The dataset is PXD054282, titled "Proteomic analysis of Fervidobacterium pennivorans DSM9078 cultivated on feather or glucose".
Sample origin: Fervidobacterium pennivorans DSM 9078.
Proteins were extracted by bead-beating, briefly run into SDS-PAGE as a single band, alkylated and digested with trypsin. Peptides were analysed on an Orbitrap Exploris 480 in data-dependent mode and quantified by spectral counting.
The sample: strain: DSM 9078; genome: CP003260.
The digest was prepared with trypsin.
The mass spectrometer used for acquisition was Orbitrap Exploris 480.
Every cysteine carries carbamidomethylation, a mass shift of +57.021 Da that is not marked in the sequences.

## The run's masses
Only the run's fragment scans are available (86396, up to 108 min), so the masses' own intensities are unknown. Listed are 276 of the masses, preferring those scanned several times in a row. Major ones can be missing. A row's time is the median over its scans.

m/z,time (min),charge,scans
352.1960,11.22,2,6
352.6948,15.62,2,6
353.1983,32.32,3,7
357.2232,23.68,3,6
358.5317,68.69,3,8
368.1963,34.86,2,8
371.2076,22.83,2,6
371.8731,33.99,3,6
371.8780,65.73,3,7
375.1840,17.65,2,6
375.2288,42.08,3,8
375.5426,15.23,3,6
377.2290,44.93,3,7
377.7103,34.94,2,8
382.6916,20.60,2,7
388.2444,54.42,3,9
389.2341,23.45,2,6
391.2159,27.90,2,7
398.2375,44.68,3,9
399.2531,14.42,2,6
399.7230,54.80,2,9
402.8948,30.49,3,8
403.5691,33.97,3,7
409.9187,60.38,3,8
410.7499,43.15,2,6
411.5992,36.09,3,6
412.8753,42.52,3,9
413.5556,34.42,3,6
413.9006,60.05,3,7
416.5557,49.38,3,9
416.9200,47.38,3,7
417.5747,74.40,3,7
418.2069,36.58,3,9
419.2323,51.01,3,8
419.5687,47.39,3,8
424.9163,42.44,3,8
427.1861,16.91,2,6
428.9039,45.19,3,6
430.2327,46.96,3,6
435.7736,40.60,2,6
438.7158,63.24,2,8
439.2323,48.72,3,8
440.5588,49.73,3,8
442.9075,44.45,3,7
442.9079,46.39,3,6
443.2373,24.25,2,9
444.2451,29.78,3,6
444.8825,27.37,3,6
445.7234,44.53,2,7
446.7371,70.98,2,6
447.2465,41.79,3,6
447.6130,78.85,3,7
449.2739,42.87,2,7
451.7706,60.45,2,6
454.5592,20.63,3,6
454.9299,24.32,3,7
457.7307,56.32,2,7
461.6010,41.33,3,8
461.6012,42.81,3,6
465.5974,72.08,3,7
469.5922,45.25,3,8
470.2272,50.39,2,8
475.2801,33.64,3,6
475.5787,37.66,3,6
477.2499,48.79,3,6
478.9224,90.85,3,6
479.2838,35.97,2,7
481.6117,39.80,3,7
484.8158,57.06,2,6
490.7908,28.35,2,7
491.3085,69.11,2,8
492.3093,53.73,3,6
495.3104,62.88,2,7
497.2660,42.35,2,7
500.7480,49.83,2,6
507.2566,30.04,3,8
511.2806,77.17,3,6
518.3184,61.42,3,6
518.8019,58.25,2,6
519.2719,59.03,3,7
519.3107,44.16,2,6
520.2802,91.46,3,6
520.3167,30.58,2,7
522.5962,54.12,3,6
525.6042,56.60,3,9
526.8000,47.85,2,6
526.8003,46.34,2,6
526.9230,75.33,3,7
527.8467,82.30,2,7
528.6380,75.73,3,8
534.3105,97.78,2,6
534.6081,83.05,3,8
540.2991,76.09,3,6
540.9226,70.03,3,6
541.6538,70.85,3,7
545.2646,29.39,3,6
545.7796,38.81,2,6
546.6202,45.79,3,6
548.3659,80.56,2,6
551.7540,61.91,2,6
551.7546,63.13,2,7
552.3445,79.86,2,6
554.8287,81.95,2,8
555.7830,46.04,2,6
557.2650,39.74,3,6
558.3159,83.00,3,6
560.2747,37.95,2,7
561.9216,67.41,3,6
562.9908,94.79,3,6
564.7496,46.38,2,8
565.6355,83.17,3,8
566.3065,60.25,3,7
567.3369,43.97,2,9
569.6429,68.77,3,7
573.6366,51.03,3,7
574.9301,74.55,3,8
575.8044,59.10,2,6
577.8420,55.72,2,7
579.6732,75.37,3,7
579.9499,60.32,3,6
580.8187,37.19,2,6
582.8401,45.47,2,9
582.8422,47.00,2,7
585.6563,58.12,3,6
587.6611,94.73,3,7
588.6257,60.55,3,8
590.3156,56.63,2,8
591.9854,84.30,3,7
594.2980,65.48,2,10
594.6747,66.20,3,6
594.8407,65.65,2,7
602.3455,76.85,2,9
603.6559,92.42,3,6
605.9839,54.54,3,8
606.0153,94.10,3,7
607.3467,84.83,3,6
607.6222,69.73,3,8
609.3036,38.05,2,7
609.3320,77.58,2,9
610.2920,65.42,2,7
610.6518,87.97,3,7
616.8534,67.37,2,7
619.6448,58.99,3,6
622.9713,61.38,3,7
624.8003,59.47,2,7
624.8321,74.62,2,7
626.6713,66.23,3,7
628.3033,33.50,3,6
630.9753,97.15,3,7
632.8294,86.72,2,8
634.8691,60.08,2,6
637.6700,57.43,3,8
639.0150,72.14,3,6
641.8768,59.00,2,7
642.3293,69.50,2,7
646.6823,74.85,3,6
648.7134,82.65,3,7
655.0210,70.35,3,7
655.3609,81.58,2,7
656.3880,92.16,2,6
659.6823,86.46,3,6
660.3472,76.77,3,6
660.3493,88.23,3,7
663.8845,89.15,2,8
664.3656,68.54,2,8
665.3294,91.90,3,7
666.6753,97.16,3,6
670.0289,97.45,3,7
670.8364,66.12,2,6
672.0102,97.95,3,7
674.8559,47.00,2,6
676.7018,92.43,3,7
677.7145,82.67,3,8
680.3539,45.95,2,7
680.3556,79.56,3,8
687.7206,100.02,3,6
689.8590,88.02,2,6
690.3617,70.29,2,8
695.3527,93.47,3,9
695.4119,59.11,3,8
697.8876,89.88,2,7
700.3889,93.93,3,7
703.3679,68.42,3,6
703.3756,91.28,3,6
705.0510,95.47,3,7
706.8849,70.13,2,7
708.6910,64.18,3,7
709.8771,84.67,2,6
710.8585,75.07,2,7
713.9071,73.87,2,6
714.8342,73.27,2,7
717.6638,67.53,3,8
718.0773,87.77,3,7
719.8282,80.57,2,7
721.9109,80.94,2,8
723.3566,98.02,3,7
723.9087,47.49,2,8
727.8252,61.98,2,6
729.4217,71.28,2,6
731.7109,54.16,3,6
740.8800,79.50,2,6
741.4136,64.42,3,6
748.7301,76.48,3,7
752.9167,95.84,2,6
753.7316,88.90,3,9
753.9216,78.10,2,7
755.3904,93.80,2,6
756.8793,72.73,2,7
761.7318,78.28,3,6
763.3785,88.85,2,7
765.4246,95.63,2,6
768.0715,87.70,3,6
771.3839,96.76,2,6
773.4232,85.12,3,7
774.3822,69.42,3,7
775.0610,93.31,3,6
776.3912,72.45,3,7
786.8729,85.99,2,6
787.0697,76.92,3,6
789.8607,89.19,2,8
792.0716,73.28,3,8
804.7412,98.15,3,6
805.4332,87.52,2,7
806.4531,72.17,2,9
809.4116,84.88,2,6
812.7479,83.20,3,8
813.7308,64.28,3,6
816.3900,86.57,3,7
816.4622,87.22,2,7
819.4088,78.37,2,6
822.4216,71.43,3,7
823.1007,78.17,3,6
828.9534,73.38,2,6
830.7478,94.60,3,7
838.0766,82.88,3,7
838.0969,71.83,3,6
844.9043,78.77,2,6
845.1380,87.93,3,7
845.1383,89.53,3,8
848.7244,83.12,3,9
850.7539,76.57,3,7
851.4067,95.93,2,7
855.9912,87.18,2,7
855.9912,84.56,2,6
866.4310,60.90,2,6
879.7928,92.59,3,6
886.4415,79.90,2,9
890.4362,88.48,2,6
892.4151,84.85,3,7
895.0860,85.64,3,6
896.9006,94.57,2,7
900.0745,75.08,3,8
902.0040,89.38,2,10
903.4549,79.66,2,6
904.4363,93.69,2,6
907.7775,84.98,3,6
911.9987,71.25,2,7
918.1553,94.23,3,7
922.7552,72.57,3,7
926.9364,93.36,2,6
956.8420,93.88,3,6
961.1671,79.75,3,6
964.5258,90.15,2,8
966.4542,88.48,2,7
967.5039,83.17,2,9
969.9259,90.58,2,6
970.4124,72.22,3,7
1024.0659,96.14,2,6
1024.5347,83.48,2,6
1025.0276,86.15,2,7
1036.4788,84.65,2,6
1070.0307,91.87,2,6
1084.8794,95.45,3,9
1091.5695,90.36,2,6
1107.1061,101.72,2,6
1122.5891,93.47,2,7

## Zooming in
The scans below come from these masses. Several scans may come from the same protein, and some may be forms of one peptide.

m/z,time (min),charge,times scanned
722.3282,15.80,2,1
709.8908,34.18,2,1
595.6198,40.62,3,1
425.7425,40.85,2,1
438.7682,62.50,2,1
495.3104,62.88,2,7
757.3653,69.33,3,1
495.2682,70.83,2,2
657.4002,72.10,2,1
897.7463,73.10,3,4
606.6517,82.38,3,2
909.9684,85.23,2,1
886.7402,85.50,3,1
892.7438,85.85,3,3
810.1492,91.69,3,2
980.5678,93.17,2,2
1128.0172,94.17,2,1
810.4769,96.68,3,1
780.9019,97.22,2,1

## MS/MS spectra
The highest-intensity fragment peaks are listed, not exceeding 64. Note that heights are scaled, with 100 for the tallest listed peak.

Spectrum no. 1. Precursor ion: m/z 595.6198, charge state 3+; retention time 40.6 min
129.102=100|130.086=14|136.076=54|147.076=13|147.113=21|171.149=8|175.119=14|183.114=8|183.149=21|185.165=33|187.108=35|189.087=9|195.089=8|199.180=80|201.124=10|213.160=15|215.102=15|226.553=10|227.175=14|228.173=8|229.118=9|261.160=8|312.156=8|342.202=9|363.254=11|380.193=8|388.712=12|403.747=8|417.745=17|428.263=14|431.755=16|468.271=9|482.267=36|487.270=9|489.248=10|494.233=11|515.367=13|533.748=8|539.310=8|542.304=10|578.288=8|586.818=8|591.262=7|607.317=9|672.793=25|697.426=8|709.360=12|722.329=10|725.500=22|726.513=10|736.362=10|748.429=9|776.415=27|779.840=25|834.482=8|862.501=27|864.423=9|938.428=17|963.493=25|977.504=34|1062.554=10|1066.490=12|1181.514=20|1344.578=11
Best match: LIDVYDQNDNRYEK 0.99
From: Uncharacterized protein (Ferpe_1343, H9UD27)
Peak annotations:
ion	m/z
y1+	147.113
y5+	709.360
y7+	938.428
y8+	1066.490
y8++	533.748
y9+	1181.514
y9++	591.262
y10+	1344.578
y10++	672.793
y11++	722.329
y12++	779.840
b2+	227.175
b3+	342.202
y1-H2O+	129.102
y1-NH3+	130.086
y4-NH3+	578.288
a2+	199.180
Imm-Y	136.076

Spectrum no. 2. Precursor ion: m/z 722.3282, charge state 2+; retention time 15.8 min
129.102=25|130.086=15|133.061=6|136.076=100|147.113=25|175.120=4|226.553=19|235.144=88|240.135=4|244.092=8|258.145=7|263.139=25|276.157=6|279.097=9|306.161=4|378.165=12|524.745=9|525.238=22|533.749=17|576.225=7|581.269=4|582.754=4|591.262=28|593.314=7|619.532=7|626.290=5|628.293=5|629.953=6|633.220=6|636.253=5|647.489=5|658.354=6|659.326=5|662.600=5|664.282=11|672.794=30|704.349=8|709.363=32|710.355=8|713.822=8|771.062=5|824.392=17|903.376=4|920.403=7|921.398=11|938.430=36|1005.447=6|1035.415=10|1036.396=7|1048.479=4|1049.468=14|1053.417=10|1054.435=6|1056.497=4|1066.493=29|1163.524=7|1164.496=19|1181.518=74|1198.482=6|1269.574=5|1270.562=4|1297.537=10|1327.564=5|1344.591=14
Relative to scan 1, the neutral mass is about 341.20 Da lighter. The peaks in common include that scan's y5+, y7+, y8+, y8++, y9+, y9++, y10+ and y10++.
Best match: VYDQNDNRYEK 0.99
From: Uncharacterized protein (Ferpe_1343, H9UD27)
Peak annotations:
ion	m/z
y1+	147.113
y2+	276.157
y5+	709.363
y6+	824.392
y7+	938.430
y8+	1066.493
y8++	533.749
y9+	1181.518
y9++	591.262
y10+	1344.591
y10++	672.794
b2+	263.139
b3+	378.165
b8+	1005.447
b10+	1297.537
y1-H2O+	129.102
y1-NH3+	130.086
y2-H2O+	258.145
y7-NH3+	921.398
y8-H2O+	1048.479
y8-NH3+	1049.468
y8-H2O++	524.745
y8-NH3++	525.238
y9-NH3+	1164.496
y9-NH3++	582.754
y10-NH3+	1327.564
y10-NH3++	664.282
a2+	235.144
precursor-NH3++	713.822
DQ internal	244.092
YD internal	279.097
Imm-Y	136.076

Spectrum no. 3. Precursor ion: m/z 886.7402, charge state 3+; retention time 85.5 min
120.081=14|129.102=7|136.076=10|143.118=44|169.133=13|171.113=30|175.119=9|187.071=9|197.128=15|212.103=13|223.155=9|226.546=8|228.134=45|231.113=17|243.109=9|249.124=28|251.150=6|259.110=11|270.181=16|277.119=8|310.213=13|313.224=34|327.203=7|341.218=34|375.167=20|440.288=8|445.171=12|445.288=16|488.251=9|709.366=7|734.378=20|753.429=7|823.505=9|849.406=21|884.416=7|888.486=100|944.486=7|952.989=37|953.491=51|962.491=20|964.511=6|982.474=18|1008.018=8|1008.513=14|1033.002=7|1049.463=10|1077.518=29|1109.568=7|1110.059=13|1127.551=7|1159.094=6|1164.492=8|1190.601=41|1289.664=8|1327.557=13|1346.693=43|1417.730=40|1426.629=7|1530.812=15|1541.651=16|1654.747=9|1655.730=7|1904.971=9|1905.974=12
Best match: EFEGMTPVLIDVYDQN[Ammonia-loss]DNRYEK 0.50; or EFEGMTPVLIDVYDQ[Ammonia-loss]NDNRYEK 0.20
From: Uncharacterized protein (Ferpe_1343, H9UD27), if the peptide is right
Peak annotations (best match):
ion	m/z
y5+	709.366
y8+	1049.463
y9+	1164.492
y10+	1327.557
y11+	1426.629
y12+	1541.651
y13+	1654.747
y14++	884.416
y16++	982.474
y17++	1033.002
b2+	277.119
y1-H2O+	129.102
b2-H2O+	259.110
b4-H2O+	445.171
a2+	249.124
Imm-F	120.081
Imm-Y	136.076

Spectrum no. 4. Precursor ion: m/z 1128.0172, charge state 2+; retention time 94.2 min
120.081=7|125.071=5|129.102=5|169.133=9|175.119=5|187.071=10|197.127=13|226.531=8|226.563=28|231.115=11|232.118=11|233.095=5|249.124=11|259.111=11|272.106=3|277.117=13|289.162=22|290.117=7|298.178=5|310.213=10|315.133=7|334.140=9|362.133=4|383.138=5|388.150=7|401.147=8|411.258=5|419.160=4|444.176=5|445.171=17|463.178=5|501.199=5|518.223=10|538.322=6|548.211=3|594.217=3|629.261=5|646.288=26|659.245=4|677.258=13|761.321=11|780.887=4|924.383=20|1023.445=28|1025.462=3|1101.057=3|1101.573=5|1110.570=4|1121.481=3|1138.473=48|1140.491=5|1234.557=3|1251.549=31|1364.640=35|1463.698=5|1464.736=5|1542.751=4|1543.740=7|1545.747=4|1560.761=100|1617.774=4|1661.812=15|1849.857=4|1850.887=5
Best match: EFEGMTPVLIDVYDQNDNR 0.99
From: Uncharacterized protein (Ferpe_1343, H9UD27)
Peak annotations:
ion	m/z
y1+	175.119
y2+	289.162
y4+	518.223
y5+	646.288
y6+	761.321
y7+	924.383
y8+	1023.445
y9+	1138.473
y10+	1251.549
y11+	1364.640
y12+	1463.698
y13+	1560.761
y13++	780.887
y14+	1661.812
y16+	1849.857
b2+	277.117
b4+	463.178
b5+	594.217
y4-NH3+	501.199
y5-NH3+	629.261
y10-NH3+	1234.557
y13-H2O+	1542.751
y13-NH3+	1543.740
b2-H2O+	259.111
b3-H2O+	388.150
b4-H2O+	445.171
b6-H2O+	677.258
a2+	249.124
PV-CO internal	169.133
EG internal	187.071
PV internal	197.127
MT internal	233.095
GMT-H2O internal	272.106
GMT internal	290.117
TPV internal	298.178
PVL internal	310.213
FEG internal	334.140
TPVL internal	411.258
EGMT internal	419.160
PVLID internal	538.322
Imm-F	120.081

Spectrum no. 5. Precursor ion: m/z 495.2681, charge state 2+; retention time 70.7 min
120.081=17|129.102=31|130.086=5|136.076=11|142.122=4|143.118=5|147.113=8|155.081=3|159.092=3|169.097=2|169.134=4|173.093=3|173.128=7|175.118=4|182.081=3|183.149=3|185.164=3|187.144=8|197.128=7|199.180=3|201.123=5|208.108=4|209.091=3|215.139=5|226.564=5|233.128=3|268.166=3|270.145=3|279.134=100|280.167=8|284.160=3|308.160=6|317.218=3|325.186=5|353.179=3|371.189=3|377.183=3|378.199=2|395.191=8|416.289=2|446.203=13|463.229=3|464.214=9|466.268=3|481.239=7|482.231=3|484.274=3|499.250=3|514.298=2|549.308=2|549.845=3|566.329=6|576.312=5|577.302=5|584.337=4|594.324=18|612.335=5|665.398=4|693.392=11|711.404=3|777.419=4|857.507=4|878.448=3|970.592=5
Best match: QPVSSIVPY 0.99
From: Uncharacterized protein (Ferpe_1343, H9UD27)
Peak annotations:
ion	m/z
y1+	182.081
y2+	279.134
y3+	378.199
b3+	325.186
b5+	499.250
b6+	612.335
b7+	711.404
b2-H2O+	208.108
b2-NH3+	209.091
b3-NH3+	308.160
b4-NH3+	395.191
b5-H2O+	481.239
b6-H2O+	594.324
b7-H2O+	693.392
a6+	584.337
PV-CO internal	169.134
SI-CO internal	173.128
PV internal	197.128
SI internal	201.123
PVS internal	284.160
PVSS internal	371.189
PVSSI internal	484.274
Imm-Y	136.076

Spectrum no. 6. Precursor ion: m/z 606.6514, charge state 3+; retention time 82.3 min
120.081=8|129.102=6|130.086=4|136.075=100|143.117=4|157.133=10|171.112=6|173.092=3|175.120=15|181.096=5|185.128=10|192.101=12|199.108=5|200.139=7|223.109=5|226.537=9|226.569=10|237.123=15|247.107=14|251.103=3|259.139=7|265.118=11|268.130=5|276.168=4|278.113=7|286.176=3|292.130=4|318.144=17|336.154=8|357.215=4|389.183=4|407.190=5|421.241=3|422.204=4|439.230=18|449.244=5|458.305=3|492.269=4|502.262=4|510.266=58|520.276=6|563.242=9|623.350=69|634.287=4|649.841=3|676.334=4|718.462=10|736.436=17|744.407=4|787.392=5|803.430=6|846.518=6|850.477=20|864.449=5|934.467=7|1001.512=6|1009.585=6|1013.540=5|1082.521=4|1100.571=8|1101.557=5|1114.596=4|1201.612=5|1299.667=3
Best match: YTAIAPTSYNILAYTR 0.99
From: Uncharacterized protein (Ferpe_1343, H9UD27)
Peak annotations:
ion	m/z
y1+	175.120
y2+	276.168
y3+	439.230
y4+	510.266
y5+	623.350
y6+	736.436
y7+	850.477
y8+	1013.540
y9+	1100.571
y10+	1201.612
y11++	649.841
b2+	265.118
b3+	336.154
b5+	520.276
b10+	1082.521
y2-NH3+	259.139
y3-NH3+	422.204
b2-H2O+	247.107
b3-H2O+	318.144
b5-H2O+	502.262
b8-H2O+	787.392
a2+	237.123
AI-CO internal	157.133
PT-CO internal	171.112
TA internal	173.092
PT-H2O internal	181.096
AI internal	185.128
PT internal	199.108
SY-CO internal	223.109
SY internal	251.103
YN internal	278.113
TAI internal	286.176
TAIA internal	357.215
PTSYN internal	563.242
Imm-Y	136.075

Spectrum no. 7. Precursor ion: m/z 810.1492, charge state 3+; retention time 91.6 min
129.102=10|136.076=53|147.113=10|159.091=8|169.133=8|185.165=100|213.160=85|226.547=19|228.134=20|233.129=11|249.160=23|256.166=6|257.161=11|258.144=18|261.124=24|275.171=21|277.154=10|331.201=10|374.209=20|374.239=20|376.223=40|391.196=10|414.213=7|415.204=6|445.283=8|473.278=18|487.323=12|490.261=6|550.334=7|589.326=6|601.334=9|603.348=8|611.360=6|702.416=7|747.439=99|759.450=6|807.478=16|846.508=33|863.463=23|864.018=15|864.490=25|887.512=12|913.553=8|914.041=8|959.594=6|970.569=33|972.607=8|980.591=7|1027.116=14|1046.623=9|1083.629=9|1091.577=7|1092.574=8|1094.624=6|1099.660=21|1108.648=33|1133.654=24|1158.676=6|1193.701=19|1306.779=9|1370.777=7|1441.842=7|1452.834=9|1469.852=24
Best match: IVYINVIRQPVSSIVPYIVQK 0.99
From: Uncharacterized protein (Ferpe_1343, H9UD27)
Peak annotations:
ion	m/z
y1+	147.113
y2+	275.171
y3+	374.239
y4+	487.323
y6+	747.439
y7+	846.508
y8+	959.594
y9+	1046.623
y10+	1133.654
y14++	807.478
y15++	864.018
y16++	913.553
y17++	970.569
y18++	1027.116
y19++	1108.648
b2+	213.160
b3+	376.223
b5+	603.348
b6+	702.416
b9+	1099.660
b9++	550.334
b13+	1469.852
y1-H2O+	129.102
y2-H2O+	257.161
y2-NH3+	258.144
a2+	185.165
IN internal	228.134
PY-CO internal	233.129
YI-CO internal	249.160
PY internal	261.124
YI internal	277.154
PYI internal	374.209
YIN internal	391.196
IVPY internal	473.278
PYIVQ internal	601.334
Imm-Y	136.076

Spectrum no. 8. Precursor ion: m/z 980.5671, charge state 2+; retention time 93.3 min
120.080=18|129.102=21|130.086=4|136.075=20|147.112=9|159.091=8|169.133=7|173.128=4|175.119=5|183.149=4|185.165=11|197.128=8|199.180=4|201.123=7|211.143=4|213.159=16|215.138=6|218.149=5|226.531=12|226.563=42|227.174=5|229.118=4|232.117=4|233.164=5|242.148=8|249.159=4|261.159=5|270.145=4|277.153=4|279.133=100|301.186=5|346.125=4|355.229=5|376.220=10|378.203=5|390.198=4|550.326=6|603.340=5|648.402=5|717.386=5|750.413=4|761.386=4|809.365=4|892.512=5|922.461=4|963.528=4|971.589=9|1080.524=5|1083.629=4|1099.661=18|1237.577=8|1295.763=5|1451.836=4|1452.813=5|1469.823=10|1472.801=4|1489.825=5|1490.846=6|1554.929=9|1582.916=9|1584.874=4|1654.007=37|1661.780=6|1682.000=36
Compared with scan 7, this peptide measures about 468.31 Da lighter. Recurring here: scan 7's b2+, b3+, b5+, b9+, b9++ and b13+. Moved by the same mass: scan 7's y6+ to 279.133 (y2+ here), y7+ to 378.203 (y3+ here).
Best match: IVYINVIRQPVSSIVPY 0.99
From: Uncharacterized protein (Ferpe_1343, H9UD27)
Peak annotations:
ion	m/z
y2+	279.133
y3+	378.203
y14+	1584.874
b2+	213.159
b3+	376.220
b5+	603.340
b8+	971.589
b9+	1099.661
b9++	550.326
b11+	1295.763
b11++	648.402
b13+	1469.823
b14+	1582.916
b15+	1682.000
b13-H2O+	1451.836
b13-NH3+	1452.813
a2+	185.165
a14+	1554.929
PV-CO internal	169.133
SI-CO internal	173.128
PV internal	197.128
SI internal	201.123
YI-CO internal	249.159
YI internal	277.153
Imm-Y	136.075

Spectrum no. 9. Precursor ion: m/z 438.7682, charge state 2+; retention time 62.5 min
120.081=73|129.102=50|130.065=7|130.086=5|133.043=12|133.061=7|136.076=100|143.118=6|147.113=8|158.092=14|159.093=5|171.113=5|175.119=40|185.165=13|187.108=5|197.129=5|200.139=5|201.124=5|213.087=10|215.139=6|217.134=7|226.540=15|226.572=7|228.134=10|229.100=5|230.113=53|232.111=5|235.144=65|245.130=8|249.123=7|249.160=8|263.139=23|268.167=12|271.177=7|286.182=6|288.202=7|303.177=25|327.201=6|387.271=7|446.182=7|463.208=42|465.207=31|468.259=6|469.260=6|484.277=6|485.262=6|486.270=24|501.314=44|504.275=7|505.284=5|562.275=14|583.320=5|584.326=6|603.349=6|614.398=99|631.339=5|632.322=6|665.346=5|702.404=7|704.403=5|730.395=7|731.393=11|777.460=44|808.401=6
Best match: VYINVIR 0.99
From: Uncharacterized protein (Ferpe_1343, H9UD27)
Peak annotations:
ion	m/z
y1+	175.119
y2+	288.202
y3+	387.271
y4+	501.314
y5+	614.398
y6+	777.460
b2+	263.139
y1-NH3+	158.092
y2-NH3+	271.177
b2-H2O+	245.130
a2+	235.144
IN-CO internal	200.139
IN internal	228.134
INV internal	327.201
Imm-Y	136.076

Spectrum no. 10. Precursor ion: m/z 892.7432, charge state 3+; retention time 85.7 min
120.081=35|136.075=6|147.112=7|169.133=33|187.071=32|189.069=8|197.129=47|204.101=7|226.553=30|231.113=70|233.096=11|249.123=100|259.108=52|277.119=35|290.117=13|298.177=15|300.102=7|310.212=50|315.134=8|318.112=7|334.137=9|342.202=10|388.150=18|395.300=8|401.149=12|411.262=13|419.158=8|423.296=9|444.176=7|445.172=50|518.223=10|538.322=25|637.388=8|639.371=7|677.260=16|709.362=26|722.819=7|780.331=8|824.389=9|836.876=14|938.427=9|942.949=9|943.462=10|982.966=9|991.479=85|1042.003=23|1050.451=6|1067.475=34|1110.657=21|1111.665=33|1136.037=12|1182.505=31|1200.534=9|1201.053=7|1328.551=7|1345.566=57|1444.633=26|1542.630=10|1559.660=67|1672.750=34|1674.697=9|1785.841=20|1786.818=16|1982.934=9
Compared with scan 4, this peptide measures about 421.19 Da heavier. The peaks in common include scan 4's b2+. Shifted by that mass: scan 4's y5+ to 1067.475 (y8+ here), y6+ to 1182.505 (y9+ here), y7+ to 1345.566 (y10+ here), y8+ to 1444.633 (y11+ here), y9+ to 1559.660 (y12+ here).
Best match: EFEGMTPVLIDVYDQ[Deamidated]NDNRYEK 0.85; or EFEGMTPVLIDVYDQN[Deamidated]DNRYEK 0.15
From: Uncharacterized protein (Ferpe_1343, H9UD27)
Peak annotations (best match):
ion	m/z
y1+	147.112
y5+	709.362
y6+	824.389
y7+	938.427
y8+	1067.475
y9+	1182.505
y10+	1345.566
y11+	1444.633
y11++	722.819
y12+	1559.660
y12++	780.331
y13+	1672.750
y13++	836.876
y14+	1785.841
y15++	942.949
y16++	991.479
y17++	1042.003
y19++	1136.037
b2+	277.119
y8-NH3+	1050.451
y10-NH3+	1328.551
y12-NH3+	1542.630
y16-NH3++	982.966
b2-H2O+	259.108
b3-H2O+	388.150
b4-H2O+	445.172
b6-H2O+	677.260
a2+	249.123
PV-CO internal	169.133
EG internal	187.071
GM internal	189.069
PV internal	197.129
MT internal	233.096
GMT internal	290.117
TPV internal	298.177
EGM-H2O internal	300.102
PVL internal	310.212
EGM internal	318.112
FEG internal	334.137
LID internal	342.202
TPVL internal	411.262
EGMT internal	419.158
PVLI internal	423.296
PVLID internal	538.322
PVLIDV internal	637.388
Imm-F	120.081
Imm-Y	136.075

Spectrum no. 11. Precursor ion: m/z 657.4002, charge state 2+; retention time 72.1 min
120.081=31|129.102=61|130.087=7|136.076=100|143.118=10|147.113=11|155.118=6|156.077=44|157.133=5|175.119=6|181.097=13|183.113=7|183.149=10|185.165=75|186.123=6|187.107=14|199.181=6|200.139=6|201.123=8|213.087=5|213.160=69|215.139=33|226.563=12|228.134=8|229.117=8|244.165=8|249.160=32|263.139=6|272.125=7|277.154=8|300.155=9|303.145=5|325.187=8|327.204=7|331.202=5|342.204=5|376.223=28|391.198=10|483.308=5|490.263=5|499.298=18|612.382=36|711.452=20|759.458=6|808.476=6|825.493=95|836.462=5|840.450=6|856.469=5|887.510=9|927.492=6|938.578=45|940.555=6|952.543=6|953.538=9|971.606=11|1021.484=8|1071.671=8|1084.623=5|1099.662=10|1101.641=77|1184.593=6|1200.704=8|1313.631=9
Against scan 8, this peptide measures about 646.33 Da lighter. Recurring here: scan 8's b2+, b3+, b8+ and b9+.
Best match: IVYINVIRQPV 0.99
From: Uncharacterized protein (Ferpe_1343, H9UD27)
Peak annotations:
ion	m/z
y2+	215.139
y4+	499.298
y5+	612.382
y6+	711.452
y7+	825.493
y8+	938.578
y9+	1101.641
y10+	1200.704
b2+	213.160
b3+	376.223
b8+	971.606
b9+	1099.662
y3-H2O+	325.187
y9-NH3+	1084.623
a2+	185.165
a9+	1071.671
IN-CO internal	200.139
IN internal	228.134
YI-CO internal	249.160
VY internal	263.139
YI internal	277.154
INV internal	327.204
YIN internal	391.198
VYIN internal	490.263
Imm-Y	136.076

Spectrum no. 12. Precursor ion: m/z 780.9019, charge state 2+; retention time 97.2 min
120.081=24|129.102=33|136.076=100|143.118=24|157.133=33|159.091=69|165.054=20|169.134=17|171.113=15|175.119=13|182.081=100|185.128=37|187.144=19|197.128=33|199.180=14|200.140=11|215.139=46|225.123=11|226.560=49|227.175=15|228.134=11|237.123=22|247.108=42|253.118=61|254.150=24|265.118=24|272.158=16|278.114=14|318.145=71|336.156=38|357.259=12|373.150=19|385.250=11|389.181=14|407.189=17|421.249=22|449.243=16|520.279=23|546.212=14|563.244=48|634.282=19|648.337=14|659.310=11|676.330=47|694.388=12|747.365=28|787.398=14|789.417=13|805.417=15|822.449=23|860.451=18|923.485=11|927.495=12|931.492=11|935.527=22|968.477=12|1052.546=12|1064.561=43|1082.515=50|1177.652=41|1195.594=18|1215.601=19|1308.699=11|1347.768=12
Against scan 6, the neutral mass is about 257.14 Da lighter. Recurring here: that scan's b2+, b3+, b5+ and b10+. Shifted by that mass: scan 6's y3+ to 182.081 (y1+ here), y4+ to 253.118 (y2+ here).
Best match: YTAIAPTSYNILAY 0.99
From: Uncharacterized protein (Ferpe_1343, H9UD27)
Peak annotations:
ion	m/z
y1+	182.081
y2+	253.118
b2+	265.118
b3+	336.156
b4+	449.243
b5+	520.279
b8+	805.417
b9+	968.477
b10+	1082.515
b11+	1195.594
b12+	1308.699
b2-H2O+	247.108
b3-H2O+	318.145
b8-H2O+	787.398
a2+	237.123
a4+	421.249
PTSYN internal	563.244
PTSYNI internal	676.330
Imm-Y	136.076

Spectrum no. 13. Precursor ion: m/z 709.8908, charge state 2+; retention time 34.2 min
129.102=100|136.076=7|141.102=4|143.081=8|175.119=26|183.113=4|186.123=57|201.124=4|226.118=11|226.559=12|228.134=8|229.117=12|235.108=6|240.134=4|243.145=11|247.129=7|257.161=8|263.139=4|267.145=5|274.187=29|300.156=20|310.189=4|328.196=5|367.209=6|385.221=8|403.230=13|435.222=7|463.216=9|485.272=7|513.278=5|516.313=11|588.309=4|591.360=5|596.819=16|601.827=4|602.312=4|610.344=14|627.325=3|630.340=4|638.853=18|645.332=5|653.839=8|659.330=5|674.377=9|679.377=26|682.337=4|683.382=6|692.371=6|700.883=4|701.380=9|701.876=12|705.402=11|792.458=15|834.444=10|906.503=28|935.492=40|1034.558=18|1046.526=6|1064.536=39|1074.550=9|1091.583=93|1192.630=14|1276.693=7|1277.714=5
Best match: AAGKGQNLYIEVR 0.99
From: Uncharacterized protein (Ferpe_1343, H9UD27)
Peak annotations:
ion	m/z
y1+	175.119
y2+	274.187
y3+	403.230
y4+	516.313
y5+	679.377
y6+	792.458
y7+	906.503
y8+	1034.558
y9+	1091.583
y10++	610.344
y11+	1276.693
y11++	638.853
y12++	674.377
b2+	143.081
b4+	328.196
b5+	385.221
b6+	513.278
b7+	627.325
y2-NH3+	257.161
y9-NH3+	1074.550
y10-NH3++	601.827
y11-NH3++	630.340
b4-H2O+	310.189
b5-H2O+	367.209
precursor-H2O++	700.883
precursor-NH3++	701.380
GK internal	186.123
EV-CO internal	201.124
NL internal	228.134
EV internal	229.117
GKG internal	243.145
Imm-Y	136.076
precursor-NH3++ iso1	701.876

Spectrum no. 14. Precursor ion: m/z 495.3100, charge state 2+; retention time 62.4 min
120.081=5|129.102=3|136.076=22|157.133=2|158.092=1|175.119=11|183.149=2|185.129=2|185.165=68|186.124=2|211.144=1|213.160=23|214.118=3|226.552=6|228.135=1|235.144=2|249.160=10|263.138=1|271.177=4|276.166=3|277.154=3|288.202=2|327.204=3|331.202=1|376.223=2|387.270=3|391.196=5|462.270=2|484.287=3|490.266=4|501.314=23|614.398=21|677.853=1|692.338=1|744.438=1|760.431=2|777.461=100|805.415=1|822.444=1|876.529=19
Relative to scan 9, the neutral mass is about 113.08 Da heavier. Recurring here: scan 9's y1+, y2+, y3+, y4+, y5+ and y6+. Shifted by that mass: that scan's b2+ to 376.223 (b3+ here).
Best match: IVYINVIR 0.99
From: Uncharacterized protein (Ferpe_1343, H9UD27)
Peak annotations:
ion	m/z
y1+	175.119
y2+	288.202
y3+	387.270
y4+	501.314
y5+	614.398
y6+	777.461
y7+	876.529
b2+	213.160
b3+	376.223
y1-NH3+	158.092
y2-NH3+	271.177
y4-NH3+	484.287
y6-NH3+	760.431
a2+	185.165
NV-CO internal	186.124
NV internal	214.118
IN internal	228.135
VY-CO internal	235.144
YI-CO internal	249.160
VY internal	263.138
YI internal	277.154
INV internal	327.204
YIN internal	391.196
VYIN internal	490.266
Imm-Y	136.076

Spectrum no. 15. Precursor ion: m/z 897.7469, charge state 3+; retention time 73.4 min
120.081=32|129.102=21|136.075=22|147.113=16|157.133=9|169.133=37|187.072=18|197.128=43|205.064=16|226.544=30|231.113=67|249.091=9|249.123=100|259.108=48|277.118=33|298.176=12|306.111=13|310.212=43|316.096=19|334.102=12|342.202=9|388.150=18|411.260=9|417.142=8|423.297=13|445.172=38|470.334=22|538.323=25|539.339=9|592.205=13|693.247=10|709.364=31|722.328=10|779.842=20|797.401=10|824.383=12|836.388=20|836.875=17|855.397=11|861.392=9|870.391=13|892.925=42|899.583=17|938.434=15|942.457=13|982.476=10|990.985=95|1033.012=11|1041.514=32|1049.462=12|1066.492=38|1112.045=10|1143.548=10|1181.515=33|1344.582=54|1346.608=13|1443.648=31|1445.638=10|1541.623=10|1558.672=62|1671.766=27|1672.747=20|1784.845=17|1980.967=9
Compared with scan 10, this peptide measures about 15.01 Da heavier. Shared peaks include that scan's b2+, y1+, y5+, y6+ and y7+. Shifted by that mass, divided by the ion's charge: that scan's y19++ to 1143.548.
Best match: EFEGM[Oxidation]TPVLIDVYDQNDNRYEK 0.99
From: Uncharacterized protein (Ferpe_1343, H9UD27)
Peak annotations:
ion	m/z
y1+	147.113
y5+	709.364
y6+	824.383
y7+	938.434
y8+	1066.492
y9+	1181.515
y10+	1344.582
y11+	1443.648
y11++	722.328
y12+	1558.672
y12++	779.842
y13+	1671.766
y13++	836.388
y14+	1784.845
y14++	892.925
y15++	942.457
y16+	1980.967
y16++	990.985
y17++	1041.514
y19++	1143.548
b2+	277.118
y1-H2O+	129.102
y8-NH3+	1049.462
y16-NH3++	982.476
b2-H2O+	259.108
b3-H2O+	388.150
b4-H2O+	445.172
b5-H2O+	592.205
b6-H2O+	693.247
a2+	249.123
PV-CO internal	169.133
EG internal	187.072
PV internal	197.128
GM[Oxidation] internal	205.064
M[Oxidation]T internal	249.091
TPV internal	298.176
GM[Oxidation]T internal	306.111
PVL internal	310.212
LID internal	342.202
TPVL internal	411.260
PVLI internal	423.297
PVLID internal	538.323
Imm-F	120.081
Imm-Y	136.075

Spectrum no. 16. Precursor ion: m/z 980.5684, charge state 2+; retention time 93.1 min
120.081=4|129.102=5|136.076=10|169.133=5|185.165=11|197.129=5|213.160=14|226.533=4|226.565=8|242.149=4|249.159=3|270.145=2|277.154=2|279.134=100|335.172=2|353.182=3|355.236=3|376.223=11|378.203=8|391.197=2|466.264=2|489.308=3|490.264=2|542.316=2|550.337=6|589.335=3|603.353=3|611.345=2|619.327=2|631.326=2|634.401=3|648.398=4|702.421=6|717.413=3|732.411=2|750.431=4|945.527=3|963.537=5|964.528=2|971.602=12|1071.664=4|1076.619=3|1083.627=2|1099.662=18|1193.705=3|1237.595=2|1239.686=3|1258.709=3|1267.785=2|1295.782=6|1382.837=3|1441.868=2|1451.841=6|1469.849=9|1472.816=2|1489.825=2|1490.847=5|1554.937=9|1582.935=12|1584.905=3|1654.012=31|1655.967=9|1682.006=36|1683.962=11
The same precursor as scan 8 and at about the same time. The peaks in common include that scan's b11+, b11++, b13+, b14+, b15+, y2+, y3+ and y14+.
Best match: IVYINVIRQPVSSIVPY 0.99
From: Uncharacterized protein (Ferpe_1343, H9UD27)
Peak annotations:
ion	m/z
y2+	279.134
y3+	378.203
y11+	1258.709
y14+	1584.905
b2+	213.160
b3+	376.223
b4+	489.308
b5+	603.353
b6+	702.421
b8+	971.602
b9+	1099.662
b9++	550.337
b11+	1295.782
b11++	648.398
b13+	1469.849
b14+	1582.935
b15+	1682.006
b13-H2O+	1451.841
a2+	185.165
a9+	1071.664
a11+	1267.785
a14+	1554.937
a15+	1654.012
PV-CO internal	169.133
PV internal	197.129
YI-CO internal	249.159
YI internal	277.154
YIN internal	391.197
VYIN internal	490.264
Imm-Y	136.076

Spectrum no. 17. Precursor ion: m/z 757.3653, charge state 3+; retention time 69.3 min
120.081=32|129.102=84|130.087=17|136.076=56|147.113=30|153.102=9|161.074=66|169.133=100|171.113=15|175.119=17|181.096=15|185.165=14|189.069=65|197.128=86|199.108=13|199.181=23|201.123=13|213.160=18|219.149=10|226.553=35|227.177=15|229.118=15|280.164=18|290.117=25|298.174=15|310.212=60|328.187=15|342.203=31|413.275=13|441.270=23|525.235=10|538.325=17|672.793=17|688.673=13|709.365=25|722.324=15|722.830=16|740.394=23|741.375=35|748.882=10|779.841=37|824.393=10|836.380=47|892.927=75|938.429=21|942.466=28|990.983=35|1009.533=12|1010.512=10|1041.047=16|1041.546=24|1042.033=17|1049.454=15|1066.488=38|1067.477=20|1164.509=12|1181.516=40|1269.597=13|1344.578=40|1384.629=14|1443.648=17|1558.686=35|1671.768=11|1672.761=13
Relative to scan 1, this peptide measures about 485.24 Da heavier. Recurring here: that scan's y5+, y7+, y8+, y9+, y10+, y10++, y11++ and y12++.
Best match: GMTPVLIDVYDQNDNRYEK 0.99
From: Uncharacterized protein (Ferpe_1343, H9UD27)
Peak annotations:
ion	m/z
y1+	147.113
y5+	709.365
y6+	824.393
y7+	938.429
y8+	1066.488
y9+	1181.516
y10+	1344.578
y10++	672.793
y11+	1443.648
y11++	722.324
y12+	1558.686
y12++	779.841
y13+	1671.768
y13++	836.380
y14++	892.927
y15++	942.466
y16++	990.983
b2+	189.069
b3+	290.117
y1-H2O+	129.102
y1-NH3+	130.087
y8-NH3+	1049.454
y8-NH3++	525.235
a2+	161.074
PV-CO internal	169.133
TP-CO internal	171.113
TP-H2O internal	181.096
VL-CO internal	185.165
PV internal	197.128
TP internal	199.108
LI-CO internal	199.181
ID-CO internal	201.123
VL internal	213.160
LI internal	227.177
ID internal	229.118
TPV-H2O internal	280.164
TPV internal	298.174
PVL internal	310.212
IDV internal	328.187
LID internal	342.203
VLID internal	441.270
PVLID internal	538.325
Imm-Y	136.076
y11++ iso1	722.830
y13+ iso1	1672.761

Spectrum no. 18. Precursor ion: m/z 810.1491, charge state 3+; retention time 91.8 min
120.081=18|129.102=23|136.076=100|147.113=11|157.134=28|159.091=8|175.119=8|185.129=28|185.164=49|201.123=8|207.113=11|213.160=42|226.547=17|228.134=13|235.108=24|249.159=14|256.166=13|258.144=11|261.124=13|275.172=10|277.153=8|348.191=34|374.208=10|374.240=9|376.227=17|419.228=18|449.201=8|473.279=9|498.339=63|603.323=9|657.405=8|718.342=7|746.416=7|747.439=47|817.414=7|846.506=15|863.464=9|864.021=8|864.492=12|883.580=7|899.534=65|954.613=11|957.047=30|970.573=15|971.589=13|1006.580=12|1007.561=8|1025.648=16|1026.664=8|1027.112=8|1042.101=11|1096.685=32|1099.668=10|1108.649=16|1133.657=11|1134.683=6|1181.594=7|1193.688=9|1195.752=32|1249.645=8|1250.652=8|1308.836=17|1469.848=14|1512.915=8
The same precursor as scan 7 and at about the same time. Recurring here: that scan's y3+, y6+, y7+, y10+, y15++, y17++, y18++ and y19++.
Best match: IVYINVIRQPVSSIVPYIVQK 0.99
From: Uncharacterized protein (Ferpe_1343, H9UD27)
Peak annotations:
ion	m/z
y1+	147.113
y2+	275.172
y3+	374.240
y6+	747.439
y7+	846.506
y10+	1133.657
y15++	864.021
y17++	970.573
y18++	1027.112
y19++	1108.649
b2+	213.160
b3+	376.227
b9+	1099.668
b13+	1469.848
y1-H2O+	129.102
y2-NH3+	258.144
a2+	185.164
PYI internal	374.208
IVPY internal	473.279
Imm-Y	136.076
Likely also present: ALYAVDPTSGFIVAAALIRPEKK/3 at m/z 810.80, with b2+ 185.129, b3+ 348.191, b4+ 419.228, y5+ 657.405, y8+ 954.613, y9+ 1025.648, y10+ 1096.685, y11+ 1195.752, y12+ 1308.836

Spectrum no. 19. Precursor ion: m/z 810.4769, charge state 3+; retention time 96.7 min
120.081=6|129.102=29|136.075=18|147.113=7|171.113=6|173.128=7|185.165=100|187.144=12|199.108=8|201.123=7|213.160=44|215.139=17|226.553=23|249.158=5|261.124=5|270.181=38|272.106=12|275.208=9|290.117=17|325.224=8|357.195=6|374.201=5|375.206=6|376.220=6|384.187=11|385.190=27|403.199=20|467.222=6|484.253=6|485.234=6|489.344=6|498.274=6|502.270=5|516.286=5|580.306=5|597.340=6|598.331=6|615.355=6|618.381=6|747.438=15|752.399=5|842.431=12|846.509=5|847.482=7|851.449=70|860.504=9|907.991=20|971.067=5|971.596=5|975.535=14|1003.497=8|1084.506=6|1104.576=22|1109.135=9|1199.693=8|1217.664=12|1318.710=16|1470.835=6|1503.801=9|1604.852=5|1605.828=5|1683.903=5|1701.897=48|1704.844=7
Compared with scan 7, the neutral mass is about 0.98 Da heavier. Recurring here: that scan's b2+, b3+, y1+, y6+ and y7+. Shifted by that mass, divided by the ion's charge: that scan's b13+ to 1470.835, y17++ to 971.067, y19++ to 1109.135.
Best match: IVYINVIRQ[Deamidated]PVSSIVPYIVQK 0.60; or IVYIN[Deamidated]VIRQPVSSIVPYIVQK 0.20
From: Uncharacterized protein (Ferpe_1343, H9UD27)
Peak annotations (best match):
ion	m/z
y1+	147.113
y6+	747.438
y7+	846.509
y17++	971.067
y19++	1109.135
b2+	213.160
b3+	376.220
b8+	971.596
b13+	1470.835
y1-H2O+	129.102
a2+	185.165
Imm-Y	136.075

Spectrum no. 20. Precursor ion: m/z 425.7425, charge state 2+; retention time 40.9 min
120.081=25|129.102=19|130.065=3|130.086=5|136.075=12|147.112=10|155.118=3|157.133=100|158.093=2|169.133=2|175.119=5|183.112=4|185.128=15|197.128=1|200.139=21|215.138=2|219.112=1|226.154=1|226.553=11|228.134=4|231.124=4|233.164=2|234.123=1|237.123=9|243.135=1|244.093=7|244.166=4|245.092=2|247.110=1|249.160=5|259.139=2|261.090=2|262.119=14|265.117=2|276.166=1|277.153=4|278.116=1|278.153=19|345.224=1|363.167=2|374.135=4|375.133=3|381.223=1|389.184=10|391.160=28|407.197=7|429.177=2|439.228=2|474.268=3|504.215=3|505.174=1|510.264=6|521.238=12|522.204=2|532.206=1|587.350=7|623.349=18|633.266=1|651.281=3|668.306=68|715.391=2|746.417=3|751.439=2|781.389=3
Against scan 6, this peptide measures about 967.46 Da lighter. Recurring here: scan 6's y1+, y2+, y3+, y4+ and y5+.
Best match: NILAYTR 0.75
From: Uncharacterized protein (Ferpe_1343, H9UD27), if the peptide is right
Peak annotations:
ion	m/z
y1+	175.119
y2+	276.166
y3+	439.228
y4+	510.264
y5+	623.349
b2+	228.134
y1-NH3+	158.093
y2-NH3+	259.139
a2+	200.139
Imm-Y	136.075

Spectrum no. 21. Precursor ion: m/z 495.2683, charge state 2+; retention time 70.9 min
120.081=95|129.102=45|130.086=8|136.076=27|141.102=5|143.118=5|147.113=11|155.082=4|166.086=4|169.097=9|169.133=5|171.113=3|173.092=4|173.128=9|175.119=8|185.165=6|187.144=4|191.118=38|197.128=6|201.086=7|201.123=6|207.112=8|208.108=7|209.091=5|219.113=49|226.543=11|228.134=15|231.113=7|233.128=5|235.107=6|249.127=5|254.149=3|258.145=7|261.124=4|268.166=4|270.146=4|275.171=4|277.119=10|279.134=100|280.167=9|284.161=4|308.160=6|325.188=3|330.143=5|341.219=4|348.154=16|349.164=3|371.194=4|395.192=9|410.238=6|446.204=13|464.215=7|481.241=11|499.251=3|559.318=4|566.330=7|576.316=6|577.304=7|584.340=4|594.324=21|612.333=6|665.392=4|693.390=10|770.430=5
Same precursor as scan 5 and at about the same time. Shared peaks include that scan's b3+, b5+, b6+ and y2+.
Best match: QPVSSIVPY 0.98
From: Uncharacterized protein (Ferpe_1343, H9UD27)
Peak annotations:
ion	m/z
y2+	279.134
b3+	325.188
b5+	499.251
b6+	612.333
y2-H2O+	261.124
b2-H2O+	208.108
b2-NH3+	209.091
b3-NH3+	308.160
b4-NH3+	395.192
b5-H2O+	481.241
b6-H2O+	594.324
b7-H2O+	693.390
a6+	584.340
PVS internal	284.161
PVSS internal	371.194
Imm-Y	136.076

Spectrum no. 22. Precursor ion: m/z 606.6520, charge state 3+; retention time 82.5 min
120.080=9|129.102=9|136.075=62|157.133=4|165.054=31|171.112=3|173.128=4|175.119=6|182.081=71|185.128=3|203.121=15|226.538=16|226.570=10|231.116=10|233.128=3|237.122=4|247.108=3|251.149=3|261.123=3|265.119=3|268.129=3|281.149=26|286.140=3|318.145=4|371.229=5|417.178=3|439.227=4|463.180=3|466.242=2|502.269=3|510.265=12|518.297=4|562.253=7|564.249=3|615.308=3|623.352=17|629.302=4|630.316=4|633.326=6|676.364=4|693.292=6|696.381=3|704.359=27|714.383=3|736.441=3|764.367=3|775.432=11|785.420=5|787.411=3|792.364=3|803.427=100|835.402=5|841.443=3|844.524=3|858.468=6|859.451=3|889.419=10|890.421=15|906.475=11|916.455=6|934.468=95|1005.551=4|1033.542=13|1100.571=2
The same precursor as scan 6 and at about the same time. The peaks in common include scan 6's b2+, y1+, y3+, y4+, y5+, y6+ and y9+.
Best match: YTAIAPTSYNILAYTR 0.90
From: Uncharacterized protein (Ferpe_1343, H9UD27)
Peak annotations:
ion	m/z
y1+	175.119
y3+	439.227
y4+	510.265
y5+	623.352
y6+	736.441
y9+	1100.571
b2+	265.119
y12-H2O++	676.364
b2-H2O+	247.108
b3-H2O+	318.145
b5-H2O+	502.269
b8-H2O+	787.411
a2+	237.122
Imm-Y	136.075

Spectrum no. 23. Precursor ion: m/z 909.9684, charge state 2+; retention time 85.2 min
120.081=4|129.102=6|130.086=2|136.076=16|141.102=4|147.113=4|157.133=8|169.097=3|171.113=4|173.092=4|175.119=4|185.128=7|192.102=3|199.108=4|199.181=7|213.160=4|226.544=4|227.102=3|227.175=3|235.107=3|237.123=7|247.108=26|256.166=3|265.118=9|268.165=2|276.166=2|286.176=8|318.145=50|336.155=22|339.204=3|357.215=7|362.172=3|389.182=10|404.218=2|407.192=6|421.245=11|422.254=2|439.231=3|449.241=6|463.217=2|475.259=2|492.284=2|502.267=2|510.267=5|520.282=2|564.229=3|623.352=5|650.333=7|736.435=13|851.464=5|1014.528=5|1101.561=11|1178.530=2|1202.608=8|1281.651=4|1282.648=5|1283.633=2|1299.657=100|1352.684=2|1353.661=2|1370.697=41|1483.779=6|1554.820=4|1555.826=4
Relative to scan 22, this peptide measures about 0.99 Da heavier. The peaks in common include scan 22's b2+, y1+, y3+, y4+, y5+ and y6+. Shifted by that mass: scan 22's y9+ to 1101.561.
Best match: YTAIAPTSYN[Deamidated]ILAYTR 0.99
From: Uncharacterized protein (Ferpe_1343, H9UD27)
Peak annotations:
ion	m/z
y1+	175.119
y2+	276.166
y3+	439.231
y4+	510.267
y5+	623.352
y6+	736.435
y7+	851.464
y8+	1014.528
y9+	1101.561
y10+	1202.608
y11+	1299.657
y11++	650.333
y12+	1370.697
y13+	1483.779
y14+	1554.820
b2+	265.118
b3+	336.155
b4+	449.241
b5+	520.282
y11-H2O+	1281.651
y12-H2O+	1352.684
y12-NH3+	1353.661
b2-H2O+	247.108
b3-H2O+	318.145
b5-H2O+	502.267
a2+	237.123
a4+	421.245
a5+	492.284
AP-CO internal	141.102
AI-CO internal	157.133
AP internal	169.097
PT-CO internal	171.113
TA internal	173.092
AI internal	185.128
PT internal	199.108
IL-CO internal	199.181
IL internal	227.175
AY internal	235.107
AIA internal	256.166
TAI-H2O internal	268.165
TAI internal	286.176
TAIA internal	357.215
PTSYN[Deamidated] internal	564.229
Imm-Y	136.076
y11-H2O+ iso1	1282.648
y14+ iso1	1555.826

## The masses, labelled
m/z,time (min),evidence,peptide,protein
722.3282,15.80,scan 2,VYDQNDNRYEK,Uncharacterized protein (H9UD27)
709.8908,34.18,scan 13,AAGKGQNLYIEVR,Uncharacterized protein (H9UD27)
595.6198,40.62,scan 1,LIDVYDQNDNRYEK,Uncharacterized protein (H9UD27)
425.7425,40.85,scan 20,NILAYTR (uncertain),"Uncharacterized protein (H9UD27), if the peptide is right"
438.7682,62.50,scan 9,VYINVIR,Uncharacterized protein (H9UD27)
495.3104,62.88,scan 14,IVYINVIR,Uncharacterized protein (H9UD27)
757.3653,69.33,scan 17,GMTPVLIDVYDQNDNRYEK,Uncharacterized protein (H9UD27)
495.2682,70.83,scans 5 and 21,QPVSSIVPY,Uncharacterized protein (H9UD27)
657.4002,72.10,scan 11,IVYINVIRQPV,Uncharacterized protein (H9UD27)
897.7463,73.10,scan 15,EFEGM[Oxidation]TPVLIDVYDQNDNRYEK,Uncharacterized protein (H9UD27)
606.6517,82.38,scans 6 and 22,YTAIAPTSYNILAYTR,Uncharacterized protein (H9UD27)
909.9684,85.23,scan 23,YTAIAPTSYN[Deamidated]ILAYTR,Uncharacterized protein (H9UD27)
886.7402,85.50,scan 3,EFEGMTPVLIDVYDQN[Ammonia-loss]DNRYEK (only a guess),"Uncharacterized protein (H9UD27), if the peptide is right"
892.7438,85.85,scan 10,EFEGMTPVLIDVYDQ[Deamidated]NDNRYEK (site uncertain),Uncharacterized protein (H9UD27)
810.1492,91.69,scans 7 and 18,IVYINVIRQPVSSIVPYIVQK,Uncharacterized protein (H9UD27)
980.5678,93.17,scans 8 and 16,IVYINVIRQPVSSIVPY,Uncharacterized protein (H9UD27)
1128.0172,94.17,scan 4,EFEGMTPVLIDVYDQNDNR,Uncharacterized protein (H9UD27)
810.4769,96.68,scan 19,IVYINVIRQ[Deamidated]PVSSIVPYIVQK (site uncertain),Uncharacterized protein (H9UD27)
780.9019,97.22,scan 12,YTAIAPTSYNILAY,Uncharacterized protein (H9UD27)

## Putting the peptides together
- Scans 1, 2, 4, 5, 6, 7, 8, 9, 10, 11, 12, 13, 14, 15, 16, 17, 18, 19, 21, 22 and 23: 14 peptides of Uncharacterized protein (Ferpe_1343, H9UD27). These scans cover residues 479-537 and 552-564 of its 804 residues. Scans 3 and 20 may belong here too.